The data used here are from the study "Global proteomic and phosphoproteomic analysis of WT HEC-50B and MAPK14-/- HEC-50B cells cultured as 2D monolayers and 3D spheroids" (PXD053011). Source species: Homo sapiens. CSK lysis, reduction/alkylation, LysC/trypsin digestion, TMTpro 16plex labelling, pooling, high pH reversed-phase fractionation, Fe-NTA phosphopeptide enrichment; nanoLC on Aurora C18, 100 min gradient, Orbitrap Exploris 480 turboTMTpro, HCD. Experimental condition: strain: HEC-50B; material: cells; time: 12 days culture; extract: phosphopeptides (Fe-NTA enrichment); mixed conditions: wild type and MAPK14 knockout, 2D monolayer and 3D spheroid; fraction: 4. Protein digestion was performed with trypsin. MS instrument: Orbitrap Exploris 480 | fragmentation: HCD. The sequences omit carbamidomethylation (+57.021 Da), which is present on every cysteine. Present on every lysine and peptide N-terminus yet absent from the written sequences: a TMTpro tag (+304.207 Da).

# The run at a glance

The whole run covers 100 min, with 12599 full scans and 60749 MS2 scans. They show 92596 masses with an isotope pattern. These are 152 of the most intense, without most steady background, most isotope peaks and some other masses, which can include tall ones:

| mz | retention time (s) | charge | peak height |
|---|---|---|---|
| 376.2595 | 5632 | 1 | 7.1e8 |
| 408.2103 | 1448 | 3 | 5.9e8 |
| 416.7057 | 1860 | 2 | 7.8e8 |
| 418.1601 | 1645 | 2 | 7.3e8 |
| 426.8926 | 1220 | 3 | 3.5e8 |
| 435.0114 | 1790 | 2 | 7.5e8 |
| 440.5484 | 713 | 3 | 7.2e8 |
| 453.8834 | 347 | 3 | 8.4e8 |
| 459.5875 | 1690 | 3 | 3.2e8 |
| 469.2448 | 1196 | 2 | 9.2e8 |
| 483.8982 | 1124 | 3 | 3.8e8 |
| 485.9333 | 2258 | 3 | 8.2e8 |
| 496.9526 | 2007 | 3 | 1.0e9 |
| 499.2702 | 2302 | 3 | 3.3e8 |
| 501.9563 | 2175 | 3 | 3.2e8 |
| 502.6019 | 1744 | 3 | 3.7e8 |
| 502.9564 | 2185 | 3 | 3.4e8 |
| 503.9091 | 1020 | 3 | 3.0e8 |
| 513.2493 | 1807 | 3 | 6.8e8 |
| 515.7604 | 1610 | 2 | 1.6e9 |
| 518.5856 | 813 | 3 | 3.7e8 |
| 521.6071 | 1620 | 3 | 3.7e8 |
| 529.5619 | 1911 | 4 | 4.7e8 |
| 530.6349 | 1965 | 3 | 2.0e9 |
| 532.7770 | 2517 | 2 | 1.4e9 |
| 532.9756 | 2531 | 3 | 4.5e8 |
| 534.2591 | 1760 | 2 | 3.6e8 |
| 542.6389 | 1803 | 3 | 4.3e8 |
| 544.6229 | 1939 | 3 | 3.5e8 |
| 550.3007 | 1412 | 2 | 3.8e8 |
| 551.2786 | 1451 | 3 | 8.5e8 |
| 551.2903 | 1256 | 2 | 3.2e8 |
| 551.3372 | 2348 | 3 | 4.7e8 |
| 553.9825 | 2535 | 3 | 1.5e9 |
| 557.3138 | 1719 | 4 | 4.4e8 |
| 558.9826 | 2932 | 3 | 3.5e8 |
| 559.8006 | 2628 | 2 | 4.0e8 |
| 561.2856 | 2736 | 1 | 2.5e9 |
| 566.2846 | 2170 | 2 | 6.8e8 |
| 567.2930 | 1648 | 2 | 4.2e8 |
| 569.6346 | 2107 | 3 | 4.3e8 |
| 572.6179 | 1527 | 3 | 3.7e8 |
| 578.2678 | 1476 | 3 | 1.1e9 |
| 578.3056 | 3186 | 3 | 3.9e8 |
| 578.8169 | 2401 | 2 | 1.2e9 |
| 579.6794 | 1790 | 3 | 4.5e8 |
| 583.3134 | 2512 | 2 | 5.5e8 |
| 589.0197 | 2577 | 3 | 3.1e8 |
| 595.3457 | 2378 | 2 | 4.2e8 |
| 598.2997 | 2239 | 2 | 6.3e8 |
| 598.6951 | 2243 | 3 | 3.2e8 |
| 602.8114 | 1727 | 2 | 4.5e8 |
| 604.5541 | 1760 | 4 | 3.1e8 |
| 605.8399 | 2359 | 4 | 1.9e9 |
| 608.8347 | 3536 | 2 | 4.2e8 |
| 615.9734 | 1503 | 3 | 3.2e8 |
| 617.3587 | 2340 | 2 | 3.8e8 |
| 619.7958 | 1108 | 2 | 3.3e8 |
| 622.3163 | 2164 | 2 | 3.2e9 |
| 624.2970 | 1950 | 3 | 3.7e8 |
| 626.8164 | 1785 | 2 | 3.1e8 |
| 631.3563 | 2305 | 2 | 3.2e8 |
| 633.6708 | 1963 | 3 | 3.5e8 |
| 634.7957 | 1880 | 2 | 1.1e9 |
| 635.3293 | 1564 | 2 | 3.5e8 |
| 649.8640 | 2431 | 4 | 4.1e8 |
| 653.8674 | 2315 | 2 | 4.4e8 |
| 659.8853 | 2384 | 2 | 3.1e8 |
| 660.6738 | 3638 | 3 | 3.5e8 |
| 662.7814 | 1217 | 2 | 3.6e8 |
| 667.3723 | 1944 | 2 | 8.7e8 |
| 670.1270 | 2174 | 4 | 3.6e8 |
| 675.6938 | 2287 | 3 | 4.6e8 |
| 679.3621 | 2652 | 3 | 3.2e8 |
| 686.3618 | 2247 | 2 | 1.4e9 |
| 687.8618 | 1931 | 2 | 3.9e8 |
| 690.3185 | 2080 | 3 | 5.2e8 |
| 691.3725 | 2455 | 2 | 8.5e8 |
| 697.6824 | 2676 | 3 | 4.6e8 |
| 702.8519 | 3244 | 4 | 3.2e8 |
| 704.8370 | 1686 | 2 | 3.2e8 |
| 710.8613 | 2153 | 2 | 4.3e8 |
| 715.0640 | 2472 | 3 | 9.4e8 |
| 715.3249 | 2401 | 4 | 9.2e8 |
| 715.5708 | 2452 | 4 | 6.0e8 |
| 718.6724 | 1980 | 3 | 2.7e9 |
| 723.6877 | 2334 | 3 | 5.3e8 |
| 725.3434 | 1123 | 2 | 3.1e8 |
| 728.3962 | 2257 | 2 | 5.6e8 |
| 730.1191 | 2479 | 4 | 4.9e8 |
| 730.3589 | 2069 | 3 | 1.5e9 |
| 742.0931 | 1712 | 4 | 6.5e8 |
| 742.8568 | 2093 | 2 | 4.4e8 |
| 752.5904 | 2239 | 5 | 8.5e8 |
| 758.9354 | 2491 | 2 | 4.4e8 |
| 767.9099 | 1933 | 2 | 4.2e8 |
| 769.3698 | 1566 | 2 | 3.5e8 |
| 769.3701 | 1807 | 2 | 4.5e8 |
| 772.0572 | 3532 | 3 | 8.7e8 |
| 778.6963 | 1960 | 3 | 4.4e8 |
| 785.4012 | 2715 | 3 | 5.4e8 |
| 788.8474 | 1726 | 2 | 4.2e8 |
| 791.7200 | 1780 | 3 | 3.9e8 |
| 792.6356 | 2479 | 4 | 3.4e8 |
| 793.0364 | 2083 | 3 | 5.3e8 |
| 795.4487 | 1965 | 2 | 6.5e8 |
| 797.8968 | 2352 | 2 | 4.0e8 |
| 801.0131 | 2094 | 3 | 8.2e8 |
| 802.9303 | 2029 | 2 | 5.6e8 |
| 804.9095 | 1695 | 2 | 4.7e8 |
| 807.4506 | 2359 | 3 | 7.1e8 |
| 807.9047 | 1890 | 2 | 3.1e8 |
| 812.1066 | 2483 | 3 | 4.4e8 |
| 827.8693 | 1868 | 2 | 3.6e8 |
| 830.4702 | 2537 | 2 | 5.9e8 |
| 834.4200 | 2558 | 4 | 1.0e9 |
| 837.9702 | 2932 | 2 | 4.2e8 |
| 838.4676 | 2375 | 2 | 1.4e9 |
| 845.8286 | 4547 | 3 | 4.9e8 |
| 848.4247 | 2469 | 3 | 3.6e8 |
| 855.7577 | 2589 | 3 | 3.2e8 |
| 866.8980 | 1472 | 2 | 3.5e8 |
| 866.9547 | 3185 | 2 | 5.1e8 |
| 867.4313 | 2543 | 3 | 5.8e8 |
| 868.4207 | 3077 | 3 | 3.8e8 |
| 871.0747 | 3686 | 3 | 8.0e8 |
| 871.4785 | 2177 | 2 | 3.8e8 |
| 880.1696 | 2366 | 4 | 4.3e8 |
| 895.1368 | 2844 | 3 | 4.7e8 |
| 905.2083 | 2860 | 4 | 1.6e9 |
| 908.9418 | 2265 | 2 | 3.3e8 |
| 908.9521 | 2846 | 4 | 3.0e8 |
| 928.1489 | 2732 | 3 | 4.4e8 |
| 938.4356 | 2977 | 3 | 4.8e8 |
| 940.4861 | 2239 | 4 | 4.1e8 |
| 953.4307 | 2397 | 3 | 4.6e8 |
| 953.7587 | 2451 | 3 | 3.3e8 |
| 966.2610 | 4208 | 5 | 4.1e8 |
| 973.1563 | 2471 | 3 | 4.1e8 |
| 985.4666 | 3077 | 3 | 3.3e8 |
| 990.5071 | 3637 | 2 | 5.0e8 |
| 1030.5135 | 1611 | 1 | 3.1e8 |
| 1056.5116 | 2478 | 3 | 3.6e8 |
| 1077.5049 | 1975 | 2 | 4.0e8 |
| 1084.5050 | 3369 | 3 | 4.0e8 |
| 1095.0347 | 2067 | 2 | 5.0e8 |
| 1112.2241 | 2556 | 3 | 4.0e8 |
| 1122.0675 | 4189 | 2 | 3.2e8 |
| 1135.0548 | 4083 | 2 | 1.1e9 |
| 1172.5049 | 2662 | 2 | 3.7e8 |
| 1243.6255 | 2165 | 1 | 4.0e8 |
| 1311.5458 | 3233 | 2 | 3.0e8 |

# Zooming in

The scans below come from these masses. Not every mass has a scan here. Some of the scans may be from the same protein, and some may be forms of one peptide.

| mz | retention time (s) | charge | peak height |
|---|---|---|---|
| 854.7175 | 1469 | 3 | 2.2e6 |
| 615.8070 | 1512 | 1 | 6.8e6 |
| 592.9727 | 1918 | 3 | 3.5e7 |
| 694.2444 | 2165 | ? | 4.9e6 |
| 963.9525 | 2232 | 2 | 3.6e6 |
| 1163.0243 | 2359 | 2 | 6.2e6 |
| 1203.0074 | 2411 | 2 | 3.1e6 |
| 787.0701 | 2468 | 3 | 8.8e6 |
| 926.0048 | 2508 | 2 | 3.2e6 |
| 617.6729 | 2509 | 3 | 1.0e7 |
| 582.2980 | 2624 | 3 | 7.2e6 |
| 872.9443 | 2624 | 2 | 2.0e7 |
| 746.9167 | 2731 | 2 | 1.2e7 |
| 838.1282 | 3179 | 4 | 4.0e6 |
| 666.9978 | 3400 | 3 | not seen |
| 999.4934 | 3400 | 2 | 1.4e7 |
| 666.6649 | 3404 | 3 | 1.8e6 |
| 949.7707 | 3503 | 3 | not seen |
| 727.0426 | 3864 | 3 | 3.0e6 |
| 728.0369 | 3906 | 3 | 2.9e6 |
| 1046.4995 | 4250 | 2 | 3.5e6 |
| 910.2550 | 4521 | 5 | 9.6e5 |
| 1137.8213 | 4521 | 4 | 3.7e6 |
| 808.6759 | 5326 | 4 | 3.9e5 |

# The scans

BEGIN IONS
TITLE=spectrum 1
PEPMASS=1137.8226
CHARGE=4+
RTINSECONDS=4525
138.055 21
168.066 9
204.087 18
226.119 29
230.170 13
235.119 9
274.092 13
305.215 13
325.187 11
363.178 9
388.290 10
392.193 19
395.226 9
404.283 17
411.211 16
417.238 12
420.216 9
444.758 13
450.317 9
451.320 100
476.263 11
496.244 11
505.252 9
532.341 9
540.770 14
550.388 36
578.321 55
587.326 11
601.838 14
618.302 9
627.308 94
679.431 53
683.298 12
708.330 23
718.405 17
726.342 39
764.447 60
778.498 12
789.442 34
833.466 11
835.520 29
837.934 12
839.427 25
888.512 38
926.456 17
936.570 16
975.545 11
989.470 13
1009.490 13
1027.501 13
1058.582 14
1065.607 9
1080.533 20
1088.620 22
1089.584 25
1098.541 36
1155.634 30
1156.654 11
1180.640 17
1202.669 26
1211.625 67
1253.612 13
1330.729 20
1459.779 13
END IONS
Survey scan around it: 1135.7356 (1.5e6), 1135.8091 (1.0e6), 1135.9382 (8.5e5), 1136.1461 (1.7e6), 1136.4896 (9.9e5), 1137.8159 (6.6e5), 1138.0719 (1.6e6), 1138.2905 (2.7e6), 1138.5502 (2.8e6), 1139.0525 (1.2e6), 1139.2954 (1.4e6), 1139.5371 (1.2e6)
Proposed peptide: SCSSISTALPQVNEDLVSLPHQLPEASEPPQS[Phospho]PSEK at M+1
Confidence in the match: probable
From: Ubiquitin carboxyl-terminal hydrolase 36 (USP36, Q9P275)
Annotation: {"451.32": "y1", "764.45": "y4", "1253.61": "y8", "627.31": "y8++", "1080.53": "y26+++", "726.34": "b4", "839.43": "b5", "926.46": "b6", "1027.50": "b7", "1098.54": "b8", "1211.63": "b9", "833.47": "y5-H3PO4", "417.24": "y5-H3PO4++", "1058.58": "y7-H3PO4", "1155.63": "y8-H3PO4", "578.32": "y8-H3PO4++", "618.30": "y8-H2O++", "708.33": "b4-H2O", "1009.49": "b7-H2O", "226.12": "int(PQ)", "235.12": "int(PH)", "325.19": "int(PQV)", "363.18": "int(PHQ)", "476.26": "int(LPHQ)", "683.30": "int(PQVNED)", "305.22": "intact tag"}

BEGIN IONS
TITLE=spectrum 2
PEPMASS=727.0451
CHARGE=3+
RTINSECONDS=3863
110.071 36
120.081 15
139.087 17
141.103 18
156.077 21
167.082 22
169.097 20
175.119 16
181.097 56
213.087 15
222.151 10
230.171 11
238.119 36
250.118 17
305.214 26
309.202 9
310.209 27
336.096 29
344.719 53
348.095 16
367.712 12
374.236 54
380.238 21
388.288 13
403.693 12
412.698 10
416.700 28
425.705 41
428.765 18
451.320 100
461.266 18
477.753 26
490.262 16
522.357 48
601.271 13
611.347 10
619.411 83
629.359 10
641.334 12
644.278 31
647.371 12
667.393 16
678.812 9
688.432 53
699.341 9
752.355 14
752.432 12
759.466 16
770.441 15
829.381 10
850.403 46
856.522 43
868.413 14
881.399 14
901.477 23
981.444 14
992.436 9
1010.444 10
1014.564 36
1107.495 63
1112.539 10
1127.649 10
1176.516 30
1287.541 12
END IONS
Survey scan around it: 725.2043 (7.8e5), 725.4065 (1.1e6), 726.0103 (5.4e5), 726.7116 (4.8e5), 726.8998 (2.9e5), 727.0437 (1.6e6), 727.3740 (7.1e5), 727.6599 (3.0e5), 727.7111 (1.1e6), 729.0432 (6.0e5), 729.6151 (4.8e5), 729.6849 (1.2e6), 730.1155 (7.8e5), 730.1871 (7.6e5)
Proposed peptide: S[Phospho]PPTTMLLPAS[Phospho]PAK
Confidence in the match: confident
From: HMG domain-containing protein 4 (HMGXB4, Q9UGU5)
Annotation: {"451.32": "y1", "522.36": "y2", "619.41": "y3", "310.21": "y3++", "477.75": "y6++", "868.41": "b5", "1112.54": "b7", "688.43": "y4-H3PO4", "344.72": "y4-H3PO4++", "759.47": "y5-H3PO4", "380.24": "y5-H3PO4++", "856.52": "y6-H3PO4", "428.77": "y6-H3PO4++", "770.44": "b5-H3PO4", "850.40": "b5-H2O", "901.48": "b6-H3PO4", "981.44": "b6-H2O", "1014.56": "b7-H3PO4", "1127.65": "b8-H3PO4", "141.10": "int(PA-CO)", "169.10": "int(PA)", "336.10": "int(PAS[Phospho])", "641.33": "int(PPTTML)", "305.21": "intact tag"}

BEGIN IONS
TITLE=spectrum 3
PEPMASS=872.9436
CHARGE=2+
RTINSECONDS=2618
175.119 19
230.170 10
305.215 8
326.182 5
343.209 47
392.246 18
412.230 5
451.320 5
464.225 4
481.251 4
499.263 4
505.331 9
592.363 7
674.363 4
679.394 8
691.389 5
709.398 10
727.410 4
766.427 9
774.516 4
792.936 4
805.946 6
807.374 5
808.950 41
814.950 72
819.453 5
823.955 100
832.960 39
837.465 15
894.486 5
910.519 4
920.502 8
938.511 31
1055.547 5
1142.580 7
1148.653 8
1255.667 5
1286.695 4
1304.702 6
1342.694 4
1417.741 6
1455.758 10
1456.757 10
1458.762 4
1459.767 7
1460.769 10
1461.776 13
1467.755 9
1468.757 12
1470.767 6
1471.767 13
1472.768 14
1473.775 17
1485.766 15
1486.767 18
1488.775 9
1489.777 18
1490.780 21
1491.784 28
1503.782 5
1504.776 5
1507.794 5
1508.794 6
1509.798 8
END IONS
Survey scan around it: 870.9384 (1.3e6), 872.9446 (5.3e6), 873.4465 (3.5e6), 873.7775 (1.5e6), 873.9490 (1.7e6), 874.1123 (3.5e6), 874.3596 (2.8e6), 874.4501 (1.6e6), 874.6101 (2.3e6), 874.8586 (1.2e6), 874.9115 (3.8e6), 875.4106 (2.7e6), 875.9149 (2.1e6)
Proposed peptide: SLSSSATPLSS[Phospho]PAR
Confidence in the match: confident
From: Proline-rich protein 36 (PRR36, Q9H6K5)
Annotation: {"175.12": "y1", "343.21": "y3", "807.37": "y7", "392.25": "b1", "505.33": "b2", "592.36": "b3", "679.39": "b4", "766.43": "b5", "837.47": "b6", "938.51": "b7", "1148.65": "b9", "326.18": "y3-NH3", "412.23": "y4-H3PO4", "499.26": "y5-H3PO4", "709.40": "y7-H3PO4", "1055.55": "y11-H3PO4", "1142.58": "y12-H3PO4", "1255.67": "y13-H3PO4", "819.45": "b6-H2O", "920.50": "b7-H2O", "1304.70": "b11-H3PO4", "910.52": "a7", "823.96": "precursor-H3PO4++", "305.22": "intact tag"}

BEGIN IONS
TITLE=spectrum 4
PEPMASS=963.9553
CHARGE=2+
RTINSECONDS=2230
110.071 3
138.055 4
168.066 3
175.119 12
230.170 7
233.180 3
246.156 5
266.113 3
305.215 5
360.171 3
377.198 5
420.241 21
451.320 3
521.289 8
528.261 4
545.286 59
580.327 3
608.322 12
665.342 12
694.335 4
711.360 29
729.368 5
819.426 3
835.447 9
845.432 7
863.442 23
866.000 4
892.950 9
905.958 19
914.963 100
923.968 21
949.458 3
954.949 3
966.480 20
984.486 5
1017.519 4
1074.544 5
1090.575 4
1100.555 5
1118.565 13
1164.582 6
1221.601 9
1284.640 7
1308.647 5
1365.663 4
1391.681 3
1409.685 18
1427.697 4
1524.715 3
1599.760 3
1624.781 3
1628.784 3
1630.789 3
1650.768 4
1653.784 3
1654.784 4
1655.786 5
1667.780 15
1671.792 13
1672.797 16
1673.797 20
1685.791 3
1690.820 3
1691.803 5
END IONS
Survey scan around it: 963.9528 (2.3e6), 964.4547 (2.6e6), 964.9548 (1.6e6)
Proposed peptide: DTSGPTPGTPS[Phospho]PAMAR
Confidence in the match: probable
From: Proline-rich protein 36 (PRR36, Q9H6K5)
Annotation: {"175.12": "y1", "246.16": "y2", "377.20": "y3", "545.29": "y5", "420.24": "b1", "521.29": "b2", "608.32": "b3", "665.34": "b4", "863.44": "b6", "1017.52": "b8", "1118.57": "b9", "360.17": "y3-NH3", "528.26": "y5-NH3", "711.36": "y7-H3PO4", "966.48": "y10-H3PO4", "1164.58": "y12-H3PO4", "1221.60": "y13-H3PO4", "1308.65": "y14-H3PO4", "1409.69": "y15-H3PO4", "845.43": "b6-H2O", "1100.56": "b9-H2O", "1284.64": "b11-H3PO4", "580.33": "a3", "835.45": "a6", "1090.58": "a9", "914.96": "precursor-H3PO4++", "954.95": "precursor-H2O++", "305.22": "intact tag"}

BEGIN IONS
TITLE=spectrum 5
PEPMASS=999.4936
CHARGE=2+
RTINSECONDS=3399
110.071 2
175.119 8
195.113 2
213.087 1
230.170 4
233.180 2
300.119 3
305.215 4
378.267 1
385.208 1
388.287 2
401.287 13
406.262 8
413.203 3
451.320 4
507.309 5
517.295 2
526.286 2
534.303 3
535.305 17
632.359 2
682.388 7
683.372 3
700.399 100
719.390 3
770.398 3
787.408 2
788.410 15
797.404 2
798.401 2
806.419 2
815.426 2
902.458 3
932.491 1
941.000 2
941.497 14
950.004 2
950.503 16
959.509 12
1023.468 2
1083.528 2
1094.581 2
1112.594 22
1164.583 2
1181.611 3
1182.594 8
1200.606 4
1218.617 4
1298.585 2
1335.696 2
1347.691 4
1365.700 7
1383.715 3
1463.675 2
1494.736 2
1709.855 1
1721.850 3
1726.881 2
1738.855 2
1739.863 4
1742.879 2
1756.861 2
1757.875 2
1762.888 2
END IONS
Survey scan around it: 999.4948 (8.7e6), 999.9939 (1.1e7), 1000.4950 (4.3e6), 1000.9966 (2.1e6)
Proposed peptide: TEPSS[Phospho]PLSDPSDIIR
Confidence in the match: confident
From: Zinc finger and BTB domain-containing protein 21 (ZBTB21, Q9ULJ3)
Annotation: {"175.12": "y1", "401.29": "y3", "700.40": "y6", "815.43": "y7", "902.46": "y8", "1112.59": "y10", "1463.68": "y13", "406.26": "b1", "535.31": "b2", "632.36": "b3", "719.39": "b4", "1298.59": "b9", "682.39": "y6-H2O", "683.37": "y6-NH3", "798.40": "y7-NH3", "1094.58": "y10-H2O", "1181.61": "y11-H3PO4", "1365.70": "y13-H3PO4", "1494.74": "y14-H3PO4", "517.30": "b2-H2O", "788.41": "b5-H3PO4", "1200.61": "b9-H3PO4", "378.27": "a1", "507.31": "a2", "950.50": "precursor-H3PO4++", "213.09": "int(DP)", "300.12": "int(SDP)", "413.20": "int(PLSD)", "526.29": "int(PSDII)", "305.22": "intact tag"}

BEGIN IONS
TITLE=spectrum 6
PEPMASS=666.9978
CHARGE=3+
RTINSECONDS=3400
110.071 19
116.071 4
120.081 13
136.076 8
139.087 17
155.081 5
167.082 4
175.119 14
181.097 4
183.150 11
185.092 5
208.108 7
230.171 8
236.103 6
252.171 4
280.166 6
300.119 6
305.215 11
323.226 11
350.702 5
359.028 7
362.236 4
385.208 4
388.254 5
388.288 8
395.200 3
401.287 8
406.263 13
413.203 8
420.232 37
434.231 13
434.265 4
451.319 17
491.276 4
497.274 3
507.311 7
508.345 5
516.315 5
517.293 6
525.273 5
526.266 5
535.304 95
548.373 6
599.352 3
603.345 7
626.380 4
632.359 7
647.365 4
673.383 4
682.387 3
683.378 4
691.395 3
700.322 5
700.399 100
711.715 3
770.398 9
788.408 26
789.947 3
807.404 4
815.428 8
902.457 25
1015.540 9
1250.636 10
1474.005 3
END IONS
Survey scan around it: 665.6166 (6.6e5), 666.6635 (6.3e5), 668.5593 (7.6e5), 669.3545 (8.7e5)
Proposed peptide: TEPSS[Phospho]PLSDPSDIIR at M+1
Confidence in the match: likely
Not ruled out: TEPS[Phospho]SPLSDPSDIIR at M+1 [unlikely]
Localization is not certain.
From: Zinc finger and BTB domain-containing protein 21 (ZBTB21, Q9ULJ3)
Annotation under the best match: {"175.12": "y1", "401.29": "y3", "516.32": "y4", "603.35": "y5", "700.40": "y6", "350.70": "y6++", "815.43": "y7", "902.46": "y8", "1015.54": "y9", "406.26": "b1", "535.30": "b2", "632.36": "b3", "682.39": "y6-H2O", "683.38": "y6-NH3", "517.29": "b2-H2O", "788.41": "b5-H3PO4", "507.31": "a2", "167.08": "int(PS-H2O)", "185.09": "int(PS)", "300.12": "int(SDP)", "413.20": "int(PLSD)", "305.22": "intact tag"}

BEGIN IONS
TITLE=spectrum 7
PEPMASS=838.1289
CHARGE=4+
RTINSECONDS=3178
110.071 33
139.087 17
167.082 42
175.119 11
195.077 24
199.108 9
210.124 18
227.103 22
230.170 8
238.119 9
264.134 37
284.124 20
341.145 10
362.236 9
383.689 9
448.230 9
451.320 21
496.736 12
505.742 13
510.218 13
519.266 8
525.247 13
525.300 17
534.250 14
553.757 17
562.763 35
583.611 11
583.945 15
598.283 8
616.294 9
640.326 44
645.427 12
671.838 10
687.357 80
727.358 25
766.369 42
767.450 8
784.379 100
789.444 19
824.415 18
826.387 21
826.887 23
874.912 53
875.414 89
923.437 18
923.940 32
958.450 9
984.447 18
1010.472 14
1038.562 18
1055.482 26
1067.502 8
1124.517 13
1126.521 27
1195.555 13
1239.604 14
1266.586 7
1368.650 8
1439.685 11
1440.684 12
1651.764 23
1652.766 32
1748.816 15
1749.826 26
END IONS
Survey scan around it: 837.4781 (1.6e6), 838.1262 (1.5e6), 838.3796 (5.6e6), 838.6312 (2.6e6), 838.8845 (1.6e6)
Proposed peptide: GYDSGPEGGAAAS[Phospho]PPPDAELAACHPAAWSR
Confidence in the match: confident
From: Proline-rich protein 36 (PRR36, Q9H6K5)
Annotation: {"175.12": "y1", "448.23": "y3", "519.27": "y4", "687.36": "y6", "824.42": "y7", "984.45": "y8", "1055.48": "y9", "1126.52": "y10", "1239.60": "y11", "1368.65": "y12", "1439.69": "y13", "1651.76": "y15", "826.39": "y15++", "1748.82": "y16", "874.91": "y16++", "583.61": "y16+++", "923.44": "y17++", "362.24": "b1", "525.30": "b2", "640.33": "b3", "727.36": "b4", "784.38": "b5", "1010.47": "b7", "1067.50": "b8", "1124.52": "b9", "1195.56": "b10", "1266.59": "b11", "766.37": "b5-H2O", "199.11": "int(PE-CO)", "227.10": "int(PE)", "284.12": "int(GPE)", "341.15": "int(GPEG)", "510.22": "int(PPDAE)", "110.07": "imm(H)", "583.95": "y16+++ isotope", "826.89": "y15++ isotope", "875.41": "y16++ isotope", "923.94": "y17++ isotope", "1440.68": "y13 isotope", "1652.77": "y15 isotope", "1749.83": "y16 isotope"}

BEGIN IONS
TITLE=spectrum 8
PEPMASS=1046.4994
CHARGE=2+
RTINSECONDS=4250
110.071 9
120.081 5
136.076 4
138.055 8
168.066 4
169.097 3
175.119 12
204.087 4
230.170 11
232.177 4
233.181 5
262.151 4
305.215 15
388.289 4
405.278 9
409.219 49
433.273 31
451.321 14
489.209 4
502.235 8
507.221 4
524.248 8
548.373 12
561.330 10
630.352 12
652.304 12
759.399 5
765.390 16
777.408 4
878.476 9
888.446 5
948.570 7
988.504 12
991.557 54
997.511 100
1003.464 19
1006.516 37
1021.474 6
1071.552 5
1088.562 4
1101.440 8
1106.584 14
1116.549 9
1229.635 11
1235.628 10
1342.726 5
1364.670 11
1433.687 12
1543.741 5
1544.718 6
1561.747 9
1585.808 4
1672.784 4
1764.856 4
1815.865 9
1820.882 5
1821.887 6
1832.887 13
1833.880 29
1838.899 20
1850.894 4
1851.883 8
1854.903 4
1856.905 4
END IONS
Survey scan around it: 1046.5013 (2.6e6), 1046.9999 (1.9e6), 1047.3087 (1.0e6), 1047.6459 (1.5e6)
Proposed peptide: QQS[Phospho]EEDLLLQDFSR
Confidence in the match: confident
From: Translocon-associated protein subunit gamma (SSR3, Q9UNL2)
Annotation: {"175.12": "y1", "262.15": "y2", "409.22": "y3", "524.25": "y4", "652.30": "y5", "765.39": "y6", "878.48": "y7", "991.56": "y8", "1106.58": "y9", "1235.63": "y10", "1364.67": "y11", "433.27": "b1", "561.33": "b2", "1101.44": "b6", "507.22": "y4-NH3", "1433.69": "y12-H3PO4", "1561.75": "y13-H3PO4", "630.35": "b3-H3PO4", "759.40": "b4-H3PO4", "888.45": "b5-H3PO4", "1003.46": "b6-H3PO4", "1116.55": "b7-H3PO4", "1229.64": "b8-H3PO4", "1342.73": "b9-H3PO4", "1585.81": "b11-H3PO4", "405.28": "a1", "997.51": "precursor-H3PO4++", "120.08": "imm(F)", "305.22": "intact tag"}

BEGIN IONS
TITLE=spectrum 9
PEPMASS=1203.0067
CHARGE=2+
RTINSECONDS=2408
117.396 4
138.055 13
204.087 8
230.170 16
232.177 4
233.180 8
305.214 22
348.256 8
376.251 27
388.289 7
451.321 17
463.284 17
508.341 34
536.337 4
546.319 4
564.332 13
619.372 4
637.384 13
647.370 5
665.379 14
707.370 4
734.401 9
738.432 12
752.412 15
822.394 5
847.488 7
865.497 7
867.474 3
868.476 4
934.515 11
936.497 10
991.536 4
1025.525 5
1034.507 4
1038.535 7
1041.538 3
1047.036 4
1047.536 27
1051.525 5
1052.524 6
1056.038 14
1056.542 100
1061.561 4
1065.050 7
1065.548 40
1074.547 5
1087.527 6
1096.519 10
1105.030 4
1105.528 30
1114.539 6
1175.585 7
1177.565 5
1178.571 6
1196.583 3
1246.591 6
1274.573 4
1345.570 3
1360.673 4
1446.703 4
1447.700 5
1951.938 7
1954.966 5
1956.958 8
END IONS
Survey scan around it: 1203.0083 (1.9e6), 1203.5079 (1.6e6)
Proposed peptide: ASTTSLS[Phospho]GS[Phospho]DS[Phospho]ETEGK
Confidence in the match: confident
From: Cap-specific mRNA (nucleoside-2'-O-)-methyltransferase 1 (CMTR1, Q8N1G2)
Annotation: {"451.32": "y1", "508.34": "y2", "637.38": "y3", "738.43": "y4", "867.47": "y5", "376.25": "b1", "463.28": "b2", "564.33": "b3", "665.38": "b4", "752.41": "b5", "865.50": "b6", "619.37": "y3-H2O", "936.50": "y6-H3PO4", "1051.53": "y7-H3PO4", "546.32": "b3-H2O", "647.37": "b4-H2O", "734.40": "b5-H2O", "847.49": "b6-H2O", "934.52": "b7-H3PO4", "991.54": "b8-H3PO4", "348.26": "a1", "536.34": "a3", "305.21": "intact tag", "868.48": "y5 isotope"}

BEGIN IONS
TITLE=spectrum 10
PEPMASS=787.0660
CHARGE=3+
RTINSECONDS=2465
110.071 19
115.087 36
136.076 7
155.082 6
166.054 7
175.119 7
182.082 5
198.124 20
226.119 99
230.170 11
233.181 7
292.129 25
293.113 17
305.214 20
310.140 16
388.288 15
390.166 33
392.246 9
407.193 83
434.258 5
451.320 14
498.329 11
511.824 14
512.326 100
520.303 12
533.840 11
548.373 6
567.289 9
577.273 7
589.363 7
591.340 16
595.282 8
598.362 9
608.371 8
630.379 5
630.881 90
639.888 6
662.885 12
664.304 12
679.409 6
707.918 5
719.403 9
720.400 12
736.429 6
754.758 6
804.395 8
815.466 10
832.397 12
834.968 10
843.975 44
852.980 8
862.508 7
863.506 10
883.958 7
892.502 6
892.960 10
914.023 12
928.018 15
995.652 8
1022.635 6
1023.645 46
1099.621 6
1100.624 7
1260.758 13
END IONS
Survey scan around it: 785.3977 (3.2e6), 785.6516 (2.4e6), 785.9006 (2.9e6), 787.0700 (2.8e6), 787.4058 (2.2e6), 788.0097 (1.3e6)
Proposed peptide: SQAKPGT[Phospho]PGGTGGPAPQY
Confidence in the match: confident
From: Ephrin type-B receptor 4 (EPHB4, P54760)
Annotation: {"182.08": "y1", "310.14": "y2", "407.19": "y3", "392.25": "b1", "520.30": "b2", "591.34": "b3", "1023.65": "b4", "512.33": "b4++", "589.36": "b6++", "892.96": "b13++", "292.13": "y2-H2O", "293.11": "y2-NH3", "390.17": "y3-NH3", "1260.76": "b7-H3PO4", "630.88": "b7-H3PO4++", "679.41": "b8-H3PO4++", "707.92": "b9-H3PO4++", "736.43": "b10-H3PO4++", "815.47": "b12-H3PO4++", "843.98": "b13-H3PO4++", "883.96": "b13-H2O++", "892.50": "b14-H3PO4++", "928.02": "b15-H3PO4++", "995.65": "a4", "155.08": "int(PG)", "198.12": "int(PQ-CO)", "226.12": "int(PQ)", "136.08": "imm(Y)", "305.21": "intact tag"}

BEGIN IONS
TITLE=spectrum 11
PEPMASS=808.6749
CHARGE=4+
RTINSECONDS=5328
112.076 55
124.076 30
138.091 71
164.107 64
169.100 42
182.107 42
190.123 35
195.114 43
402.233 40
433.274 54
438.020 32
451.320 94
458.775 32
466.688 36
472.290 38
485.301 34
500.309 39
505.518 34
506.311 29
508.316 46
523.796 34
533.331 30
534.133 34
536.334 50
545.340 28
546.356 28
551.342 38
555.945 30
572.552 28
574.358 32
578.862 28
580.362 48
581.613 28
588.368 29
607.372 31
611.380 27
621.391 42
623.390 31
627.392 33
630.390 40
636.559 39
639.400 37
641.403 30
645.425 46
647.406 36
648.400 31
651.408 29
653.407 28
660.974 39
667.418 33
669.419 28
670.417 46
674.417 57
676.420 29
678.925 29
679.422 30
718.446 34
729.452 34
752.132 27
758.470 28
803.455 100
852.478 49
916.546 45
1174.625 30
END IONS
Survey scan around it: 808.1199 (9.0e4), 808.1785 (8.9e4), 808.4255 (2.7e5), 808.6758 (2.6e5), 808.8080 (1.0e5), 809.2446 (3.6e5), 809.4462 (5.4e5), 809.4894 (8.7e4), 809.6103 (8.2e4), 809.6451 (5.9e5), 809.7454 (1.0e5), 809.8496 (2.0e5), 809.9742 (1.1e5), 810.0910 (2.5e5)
Proposed peptide: QIQELEEVLSGLTLS[Phospho]PEQGTNEK at M+1
Confidence in the match: possible
Not ruled out: QIQELEEVLS[Phospho]GLTLSPEQGTNEK at M+1 [unlikely]; QIQELEEVLSGLT[Phospho]LSPEQGTNEK at M+1 [unlikely]
Localization is not certain.
From: Transcription termination factor 2 (TTF2, Q9UNY4)
Annotation under the best match: {"451.32": "y1", "580.36": "y2", "852.48": "y5", "433.27": "b1", "546.36": "b2", "674.42": "b3", "803.46": "b4", "916.55": "b5", "1174.63": "b7"}

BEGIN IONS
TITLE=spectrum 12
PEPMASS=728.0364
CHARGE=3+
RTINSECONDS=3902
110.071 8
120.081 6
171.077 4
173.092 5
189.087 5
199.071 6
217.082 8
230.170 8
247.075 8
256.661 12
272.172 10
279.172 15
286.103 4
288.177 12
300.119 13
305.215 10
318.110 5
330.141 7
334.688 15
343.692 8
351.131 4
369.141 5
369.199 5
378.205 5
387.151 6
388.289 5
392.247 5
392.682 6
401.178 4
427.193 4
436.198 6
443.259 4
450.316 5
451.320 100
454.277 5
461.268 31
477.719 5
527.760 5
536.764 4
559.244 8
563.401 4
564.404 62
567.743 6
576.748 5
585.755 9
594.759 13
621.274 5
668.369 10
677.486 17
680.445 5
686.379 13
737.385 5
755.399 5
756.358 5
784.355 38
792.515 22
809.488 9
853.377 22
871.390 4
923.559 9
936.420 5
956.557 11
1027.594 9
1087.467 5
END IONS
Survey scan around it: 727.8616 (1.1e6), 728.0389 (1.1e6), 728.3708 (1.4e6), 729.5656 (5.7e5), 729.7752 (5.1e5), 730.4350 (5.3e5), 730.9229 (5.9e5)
Proposed peptide: SS[Phospho]PQSTDTAMDLLK
Confidence in the match: confident
From: HMG domain-containing protein 4 (HMGXB4, Q9UGU5)
Annotation: {"451.32": "y1", "564.40": "y2", "677.49": "y3", "792.52": "y4", "923.56": "y5", "392.25": "b1", "559.24": "b2", "784.36": "b4", "871.39": "b5", "1087.47": "b7", "755.40": "y11-NH3++", "461.27": "b2-H3PO4", "686.38": "b4-H3PO4", "853.38": "b5-H2O", "756.36": "a4", "171.08": "int(ST-H2O)", "173.09": "int(TA)", "189.09": "int(ST)", "199.07": "int(TD-H2O)", "217.08": "int(TD)", "247.08": "int(MD)", "318.11": "int(AMD)", "305.22": "intact tag"}

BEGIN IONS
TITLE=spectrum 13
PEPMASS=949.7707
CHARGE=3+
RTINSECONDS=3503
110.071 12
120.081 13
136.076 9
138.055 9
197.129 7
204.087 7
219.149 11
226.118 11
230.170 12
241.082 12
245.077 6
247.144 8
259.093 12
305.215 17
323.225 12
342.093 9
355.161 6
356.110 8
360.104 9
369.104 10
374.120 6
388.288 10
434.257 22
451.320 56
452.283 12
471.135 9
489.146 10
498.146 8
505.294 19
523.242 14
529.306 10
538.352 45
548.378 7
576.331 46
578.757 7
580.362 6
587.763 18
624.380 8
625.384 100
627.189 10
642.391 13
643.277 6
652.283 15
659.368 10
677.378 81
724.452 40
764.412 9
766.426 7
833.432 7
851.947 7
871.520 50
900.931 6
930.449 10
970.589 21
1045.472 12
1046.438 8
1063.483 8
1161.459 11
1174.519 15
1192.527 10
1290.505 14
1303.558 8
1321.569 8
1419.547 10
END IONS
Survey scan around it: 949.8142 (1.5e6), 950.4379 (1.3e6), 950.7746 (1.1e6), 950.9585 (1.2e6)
Proposed peptide: EAATSS[Phospho]DDEEEDDVVFVSSK
Confidence in the match: probable
Not ruled out: EAATS[Phospho]SDDEEEDDVVFVSSK [unlikely]
Localization is not certain.
From: Transcription termination factor 2 (TTF2, Q9UNY4)
Annotation under the best match: {"451.32": "y1", "538.35": "y2", "625.38": "y3", "724.45": "y4", "871.52": "y5", "970.59": "y6", "434.26": "b1", "505.29": "b2", "576.33": "b3", "677.38": "b4", "764.41": "b5", "1046.44": "b7", "1161.46": "b8", "1290.51": "b9", "1419.55": "b10", "659.37": "b4-H2O", "833.43": "b6-H3PO4", "1063.48": "b8-H3PO4", "1192.53": "b9-H3PO4", "1321.57": "b10-H3PO4", "219.15": "int(VF-CO)", "241.08": "int(EE-H2O)", "245.08": "int(DE)", "247.14": "int(VF)", "259.09": "int(EE)", "342.09": "int(DDE-H2O)", "356.11": "int(DEE-H2O)", "360.10": "int(DDE)", "374.12": "int(DEE)", "489.15": "int(DDEE)", "120.08": "imm(F)", "305.22": "intact tag"}

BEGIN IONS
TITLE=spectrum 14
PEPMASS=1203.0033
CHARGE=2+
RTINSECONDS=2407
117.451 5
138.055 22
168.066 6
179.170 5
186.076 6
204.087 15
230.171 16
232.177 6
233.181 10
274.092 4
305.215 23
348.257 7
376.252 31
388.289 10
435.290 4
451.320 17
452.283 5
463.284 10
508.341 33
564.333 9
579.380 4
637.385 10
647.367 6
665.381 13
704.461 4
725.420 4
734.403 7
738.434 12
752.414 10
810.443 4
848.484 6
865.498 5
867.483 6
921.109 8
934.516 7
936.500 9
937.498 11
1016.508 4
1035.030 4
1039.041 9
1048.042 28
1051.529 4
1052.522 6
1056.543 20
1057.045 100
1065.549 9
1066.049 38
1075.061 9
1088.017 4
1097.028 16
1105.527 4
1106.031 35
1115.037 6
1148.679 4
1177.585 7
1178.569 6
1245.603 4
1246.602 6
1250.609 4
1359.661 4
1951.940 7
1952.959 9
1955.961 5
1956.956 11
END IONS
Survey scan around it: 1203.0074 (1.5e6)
The same precursor as scan 9 and at about the same time. The peaks in common include scan 9's b4, b5, b6, y1, y2, y3, y4 and y5.
Proposed peptide: ASTTSLS[Phospho]GS[Phospho]DS[Phospho]ETEGK
Confidence in the match: confident
From: Cap-specific mRNA (nucleoside-2'-O-)-methyltransferase 1 (CMTR1, Q8N1G2)
Annotation: {"451.32": "y1", "508.34": "y2", "637.39": "y3", "738.43": "y4", "867.48": "y5", "376.25": "b1", "463.28": "b2", "564.33": "b3", "665.38": "b4", "752.41": "b5", "865.50": "b6", "936.50": "y6-H3PO4", "1051.53": "y7-H3PO4", "647.37": "b4-H2O", "734.40": "b5-H2O", "934.52": "b7-H3PO4", "348.26": "a1", "435.29": "a2", "305.22": "intact tag"}

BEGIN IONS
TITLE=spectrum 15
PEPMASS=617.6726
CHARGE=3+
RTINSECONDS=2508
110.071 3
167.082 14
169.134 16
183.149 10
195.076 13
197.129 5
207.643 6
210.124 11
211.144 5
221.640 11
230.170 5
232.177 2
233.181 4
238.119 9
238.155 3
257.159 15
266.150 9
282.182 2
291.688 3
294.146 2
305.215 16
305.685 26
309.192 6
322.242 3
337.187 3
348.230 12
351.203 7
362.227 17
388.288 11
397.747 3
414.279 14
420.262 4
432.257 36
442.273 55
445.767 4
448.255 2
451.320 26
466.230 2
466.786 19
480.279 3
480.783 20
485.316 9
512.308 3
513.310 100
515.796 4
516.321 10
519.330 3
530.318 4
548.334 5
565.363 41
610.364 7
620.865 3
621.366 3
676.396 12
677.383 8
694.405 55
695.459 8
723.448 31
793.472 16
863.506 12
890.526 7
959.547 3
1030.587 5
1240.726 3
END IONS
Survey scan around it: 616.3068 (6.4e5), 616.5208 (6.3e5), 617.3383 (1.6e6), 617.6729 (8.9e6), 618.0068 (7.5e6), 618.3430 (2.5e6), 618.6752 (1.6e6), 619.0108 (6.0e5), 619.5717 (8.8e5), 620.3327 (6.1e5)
Proposed peptide: HAPLAS[Phospho]PVENK
Confidence in the match: confident
From: Zinc finger and BTB domain-containing protein 21 (ZBTB21, Q9ULJ3)
Annotation: {"451.32": "y1", "565.36": "y2", "694.41": "y3", "793.47": "y4", "890.53": "y5", "445.77": "y5++", "442.27": "b1", "221.64": "b1++", "513.31": "b2", "257.16": "b2++", "610.36": "b3", "305.69": "b3++", "723.45": "b4", "362.23": "b4++", "397.75": "b5++", "548.33": "y2-NH3", "676.40": "y3-H2O", "677.38": "y3-NH3", "959.55": "y6-H3PO4", "480.28": "y6-H3PO4++", "1030.59": "y7-H3PO4", "515.80": "y7-H3PO4++", "1240.73": "y9-H3PO4", "620.87": "y9-H3PO4++", "863.51": "b6-H3PO4", "432.26": "b6-H3PO4++", "480.78": "b7-H3PO4++", "530.32": "b8-H3PO4++", "414.28": "a1", "485.32": "a2", "169.13": "int(PV-CO)", "183.15": "int(PL-CO)", "197.13": "int(PV)", "211.14": "int(PL)", "282.18": "int(APL)", "110.07": "imm(H)", "305.22": "intact tag", "621.37": "y9-H3PO4++ isotope"}

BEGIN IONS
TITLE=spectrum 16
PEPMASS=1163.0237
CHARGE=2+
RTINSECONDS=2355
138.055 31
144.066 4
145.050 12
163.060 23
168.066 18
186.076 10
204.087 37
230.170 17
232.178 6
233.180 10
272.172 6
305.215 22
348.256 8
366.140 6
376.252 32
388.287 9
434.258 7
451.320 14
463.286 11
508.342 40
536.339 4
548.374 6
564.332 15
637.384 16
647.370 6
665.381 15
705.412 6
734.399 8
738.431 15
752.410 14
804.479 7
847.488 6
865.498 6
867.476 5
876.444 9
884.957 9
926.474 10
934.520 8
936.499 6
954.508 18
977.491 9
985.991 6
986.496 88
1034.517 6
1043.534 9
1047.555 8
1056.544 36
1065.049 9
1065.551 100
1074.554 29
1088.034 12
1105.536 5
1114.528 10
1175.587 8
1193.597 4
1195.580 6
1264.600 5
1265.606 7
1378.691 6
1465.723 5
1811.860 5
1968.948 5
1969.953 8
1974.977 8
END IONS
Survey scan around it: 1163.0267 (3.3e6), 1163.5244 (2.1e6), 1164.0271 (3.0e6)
Compared with scan 14, this peptide measures about 79.96 Da lighter. The peaks in common include scan 14's b4, b5, b6, y1, y2, y3, y4 and y5.
Proposed peptide: ASTTSLS[Phospho]GS[Phospho]DSETEGK
Confidence in the match: likely
Not ruled out: ASTTSLS[Phospho]GSDS[Phospho]ETEGK [unlikely]
Localization is not certain.
From: Cap-specific mRNA (nucleoside-2'-O-)-methyltransferase 1 (CMTR1, Q8N1G2)
Annotation under the best match: {"451.32": "y1", "508.34": "y2", "637.38": "y3", "738.43": "y4", "867.48": "y5", "954.51": "y6", "376.25": "b1", "463.29": "b2", "564.33": "b3", "665.38": "b4", "752.41": "b5", "865.50": "b6", "936.50": "y6-H2O", "1195.58": "y9-H3PO4", "647.37": "b4-H2O", "734.40": "b5-H2O", "847.49": "b6-H2O", "934.52": "b7-H3PO4", "348.26": "a1", "536.34": "a3", "305.22": "intact tag"}

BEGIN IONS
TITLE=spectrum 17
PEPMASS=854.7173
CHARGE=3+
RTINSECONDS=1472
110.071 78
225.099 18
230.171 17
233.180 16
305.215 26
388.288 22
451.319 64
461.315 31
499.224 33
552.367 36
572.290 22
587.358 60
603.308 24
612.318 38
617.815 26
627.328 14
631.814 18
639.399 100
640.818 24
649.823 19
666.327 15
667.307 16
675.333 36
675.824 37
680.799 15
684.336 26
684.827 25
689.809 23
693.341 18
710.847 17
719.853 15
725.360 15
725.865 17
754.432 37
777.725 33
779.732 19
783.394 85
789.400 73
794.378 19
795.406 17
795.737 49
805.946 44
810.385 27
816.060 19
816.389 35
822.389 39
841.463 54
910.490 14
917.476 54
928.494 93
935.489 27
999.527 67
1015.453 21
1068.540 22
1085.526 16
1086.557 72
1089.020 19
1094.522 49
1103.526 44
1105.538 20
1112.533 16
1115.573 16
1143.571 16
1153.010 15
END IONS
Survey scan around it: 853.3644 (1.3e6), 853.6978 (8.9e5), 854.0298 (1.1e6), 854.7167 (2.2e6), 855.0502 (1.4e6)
Proposed peptide: RGS[Phospho]SSSS[Phospho]PEHSASSDSTK
Confidence in the match: unlikely
Not ruled out: RGSSS[Phospho]SS[Phospho]PEHSASSDSTK [unlikely]; RGSS[Phospho]SSS[Phospho]PEHSASSDSTK [unlikely]; RGS[Phospho]SS[Phospho]SSPEHSASSDSTK [unlikely]
Localization is not certain.
From: Ubiquitin carboxyl-terminal hydrolase 36 (USP36, Q9P275), if the peptide is right
Annotation under the best match: {"451.32": "y1", "552.37": "y2", "639.40": "y3", "754.43": "y4", "841.46": "y5", "928.49": "y6", "999.53": "y7", "1086.56": "y8", "612.32": "y9++", "725.36": "y11++", "461.32": "b1", "1068.54": "y8-H2O", "603.31": "y9-H2O++", "587.36": "b3-H3PO4", "1015.45": "b7-H3PO4", "689.81": "b10-H3PO4++", "225.10": "int(HS)", "110.07": "imm(H)", "305.22": "intact tag", "725.87": "y11++ isotope"}

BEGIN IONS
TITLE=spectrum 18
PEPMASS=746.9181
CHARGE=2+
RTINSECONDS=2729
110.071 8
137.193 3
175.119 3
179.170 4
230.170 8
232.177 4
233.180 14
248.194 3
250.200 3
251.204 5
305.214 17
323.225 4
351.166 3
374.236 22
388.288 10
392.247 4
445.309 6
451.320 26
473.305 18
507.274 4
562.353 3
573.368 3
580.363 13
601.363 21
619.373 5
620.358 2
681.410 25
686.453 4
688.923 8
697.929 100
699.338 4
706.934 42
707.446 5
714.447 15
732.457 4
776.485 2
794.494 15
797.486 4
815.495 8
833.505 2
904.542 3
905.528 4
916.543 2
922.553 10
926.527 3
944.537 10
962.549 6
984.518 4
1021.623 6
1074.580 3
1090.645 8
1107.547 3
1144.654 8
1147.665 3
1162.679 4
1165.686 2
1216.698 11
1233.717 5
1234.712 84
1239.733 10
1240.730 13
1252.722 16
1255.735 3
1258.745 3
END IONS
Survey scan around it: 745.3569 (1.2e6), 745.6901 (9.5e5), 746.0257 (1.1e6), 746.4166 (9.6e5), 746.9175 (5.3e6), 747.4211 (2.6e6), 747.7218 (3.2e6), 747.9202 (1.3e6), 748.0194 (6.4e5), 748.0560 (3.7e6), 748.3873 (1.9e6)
Proposed peptide: S[Phospho]VQLTEK
Confidence in the match: probable
Annotation: {"451.32": "y1", "580.36": "y2", "681.41": "y3", "794.49": "y4", "922.55": "y5", "1021.62": "y6", "699.34": "b3", "562.35": "y2-H2O", "776.49": "y4-H2O", "904.54": "y5-H2O", "905.53": "y5-NH3", "473.31": "b2-H3PO4", "601.36": "b3-H3PO4", "714.45": "b4-H3PO4", "815.50": "b5-H3PO4", "944.54": "b6-H3PO4", "697.93": "precursor-H3PO4++", "305.21": "intact tag"}

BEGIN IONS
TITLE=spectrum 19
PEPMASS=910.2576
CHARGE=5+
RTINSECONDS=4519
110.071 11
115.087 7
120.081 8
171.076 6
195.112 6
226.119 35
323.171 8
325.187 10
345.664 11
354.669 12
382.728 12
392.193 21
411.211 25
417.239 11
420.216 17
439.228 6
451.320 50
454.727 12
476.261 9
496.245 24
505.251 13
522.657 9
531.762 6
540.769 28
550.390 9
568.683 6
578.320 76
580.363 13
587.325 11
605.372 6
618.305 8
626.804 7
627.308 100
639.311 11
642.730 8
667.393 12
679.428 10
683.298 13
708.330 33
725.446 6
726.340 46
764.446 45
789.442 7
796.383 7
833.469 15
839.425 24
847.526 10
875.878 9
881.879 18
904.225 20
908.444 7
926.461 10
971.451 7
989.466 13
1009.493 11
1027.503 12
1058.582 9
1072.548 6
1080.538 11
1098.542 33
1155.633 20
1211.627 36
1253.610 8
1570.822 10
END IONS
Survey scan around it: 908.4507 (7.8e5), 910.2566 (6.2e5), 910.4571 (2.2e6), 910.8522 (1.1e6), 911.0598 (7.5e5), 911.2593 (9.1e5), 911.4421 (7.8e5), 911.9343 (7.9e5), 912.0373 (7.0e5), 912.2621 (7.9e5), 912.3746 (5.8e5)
Proposed peptide: SCSSISTALPQVNEDLVSLPHQLPEASEPPQS[Phospho]PSEK
Confidence in the match: probable
From: Ubiquitin carboxyl-terminal hydrolase 36 (USP36, Q9P275)
Annotation: {"451.32": "y1", "580.36": "y2", "667.39": "y3", "764.45": "y4", "382.73": "y4++", "1253.61": "y8", "627.31": "y8++", "1080.54": "y26+++", "639.31": "b3", "726.34": "b4", "839.43": "b5", "926.46": "b6", "1027.50": "b7", "1098.54": "b8", "1211.63": "b9", "833.47": "y5-H3PO4", "417.24": "y5-H3PO4++", "1058.58": "y7-H3PO4", "1155.63": "y8-H3PO4", "578.32": "y8-H3PO4++", "618.31": "y8-H2O++", "1072.55": "y17-H3PO4++", "708.33": "b4-H2O", "908.44": "b6-H2O", "1009.49": "b7-H2O", "195.11": "int(PP)", "226.12": "int(PQ)", "323.17": "int(PPQ)", "325.19": "int(PQV)", "439.23": "int(PQVN)", "476.26": "int(LPHQ)", "683.30": "int(PQVNED)", "110.07": "imm(H)"}

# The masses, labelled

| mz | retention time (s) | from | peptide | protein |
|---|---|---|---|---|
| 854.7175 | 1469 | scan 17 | RGS[Phospho]SSSS[Phospho]PEHSASSDSTK (only a guess) | USP36, if the peptide is right |
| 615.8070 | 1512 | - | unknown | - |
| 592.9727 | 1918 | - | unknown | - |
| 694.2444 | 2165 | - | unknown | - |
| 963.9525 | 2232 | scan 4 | DTSGPTPGTPS[Phospho]PAMAR | PRR36 |
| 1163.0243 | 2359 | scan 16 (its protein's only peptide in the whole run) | ASTTSLS[Phospho]GS[Phospho]DSETEGK (site uncertain) | CMTR1 (rests on one peptide) |
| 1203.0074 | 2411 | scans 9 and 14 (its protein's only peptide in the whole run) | ASTTSLS[Phospho]GS[Phospho]DS[Phospho]ETEGK | CMTR1 (rests on one peptide) |
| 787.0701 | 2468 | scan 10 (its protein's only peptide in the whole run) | SQAKPGT[Phospho]PGGTGGPAPQY | EPHB4 (rests on one peptide) |
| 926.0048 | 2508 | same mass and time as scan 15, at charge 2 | HAPLAS[Phospho]PVENK | ZBTB21 |
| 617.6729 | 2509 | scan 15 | HAPLAS[Phospho]PVENK | ZBTB21 |
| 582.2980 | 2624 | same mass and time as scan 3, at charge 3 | SLSSSATPLSS[Phospho]PAR | PRR36 |
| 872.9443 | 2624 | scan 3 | SLSSSATPLSS[Phospho]PAR | PRR36 |
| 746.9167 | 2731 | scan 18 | S[Phospho]VQLTEK | - |
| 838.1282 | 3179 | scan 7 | GYDSGPEGGAAAS[Phospho]PPPDAELAACHPAAWSR | PRR36 |
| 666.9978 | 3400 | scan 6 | TEPSS[Phospho]PLSDPSDIIR at M+1 (site uncertain) | ZBTB21 |
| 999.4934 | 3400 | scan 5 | TEPSS[Phospho]PLSDPSDIIR | ZBTB21 |
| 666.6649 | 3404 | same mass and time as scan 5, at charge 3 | TEPSS[Phospho]PLSDPSDIIR | ZBTB21 |
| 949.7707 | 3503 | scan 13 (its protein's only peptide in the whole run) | EAATSS[Phospho]DDEEEDDVVFVSSK (site uncertain) | TTF2 (rests on one peptide) |
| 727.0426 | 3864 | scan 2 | S[Phospho]PPTTMLLPAS[Phospho]PAK | HMGXB4 |
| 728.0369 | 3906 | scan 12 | SS[Phospho]PQSTDTAMDLLK | HMGXB4 |
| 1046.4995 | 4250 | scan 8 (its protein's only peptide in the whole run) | QQS[Phospho]EEDLLLQDFSR | SSR3 (rests on one peptide) |
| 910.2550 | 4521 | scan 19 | SCSSISTALPQVNEDLVSLPHQLPEASEPPQS[Phospho]PSEK | USP36 |
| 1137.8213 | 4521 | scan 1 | SCSSISTALPQVNEDLVSLPHQLPEASEPPQS[Phospho]PSEK at M+1 | USP36 |
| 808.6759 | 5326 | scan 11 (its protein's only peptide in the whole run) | QIQELEEVLSGLTLS[Phospho]PEQGTNEK at M+1 (site uncertain) | TTF2 (rests on one peptide) |

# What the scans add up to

- Scans 2 and 12: 2 peptides of HMG domain-containing protein 4 (HMGXB4, Q9UGU5). These scans cover residues 101-114 and 502-515 of its 601 residues.
- Scans 3, 4 and 7: 3 peptides of Proline-rich protein 36 (PRR36, Q9H6K5). These scans cover residues 163-178, 241-254 and 1135-1164 of its 1346 residues.
- Scans 5, 6 and 15: 2 peptides of Zinc finger and BTB domain-containing protein 21 (ZBTB21, Q9ULJ3). These scans cover residues 431-445 and 709-719 of its 1066 residues.
- Scans 11 and 13: 2 peptides of Transcription termination factor 2 (TTF2, Q9UNY4). These scans cover residues 346-365 and 446-468 of its 1162 residues.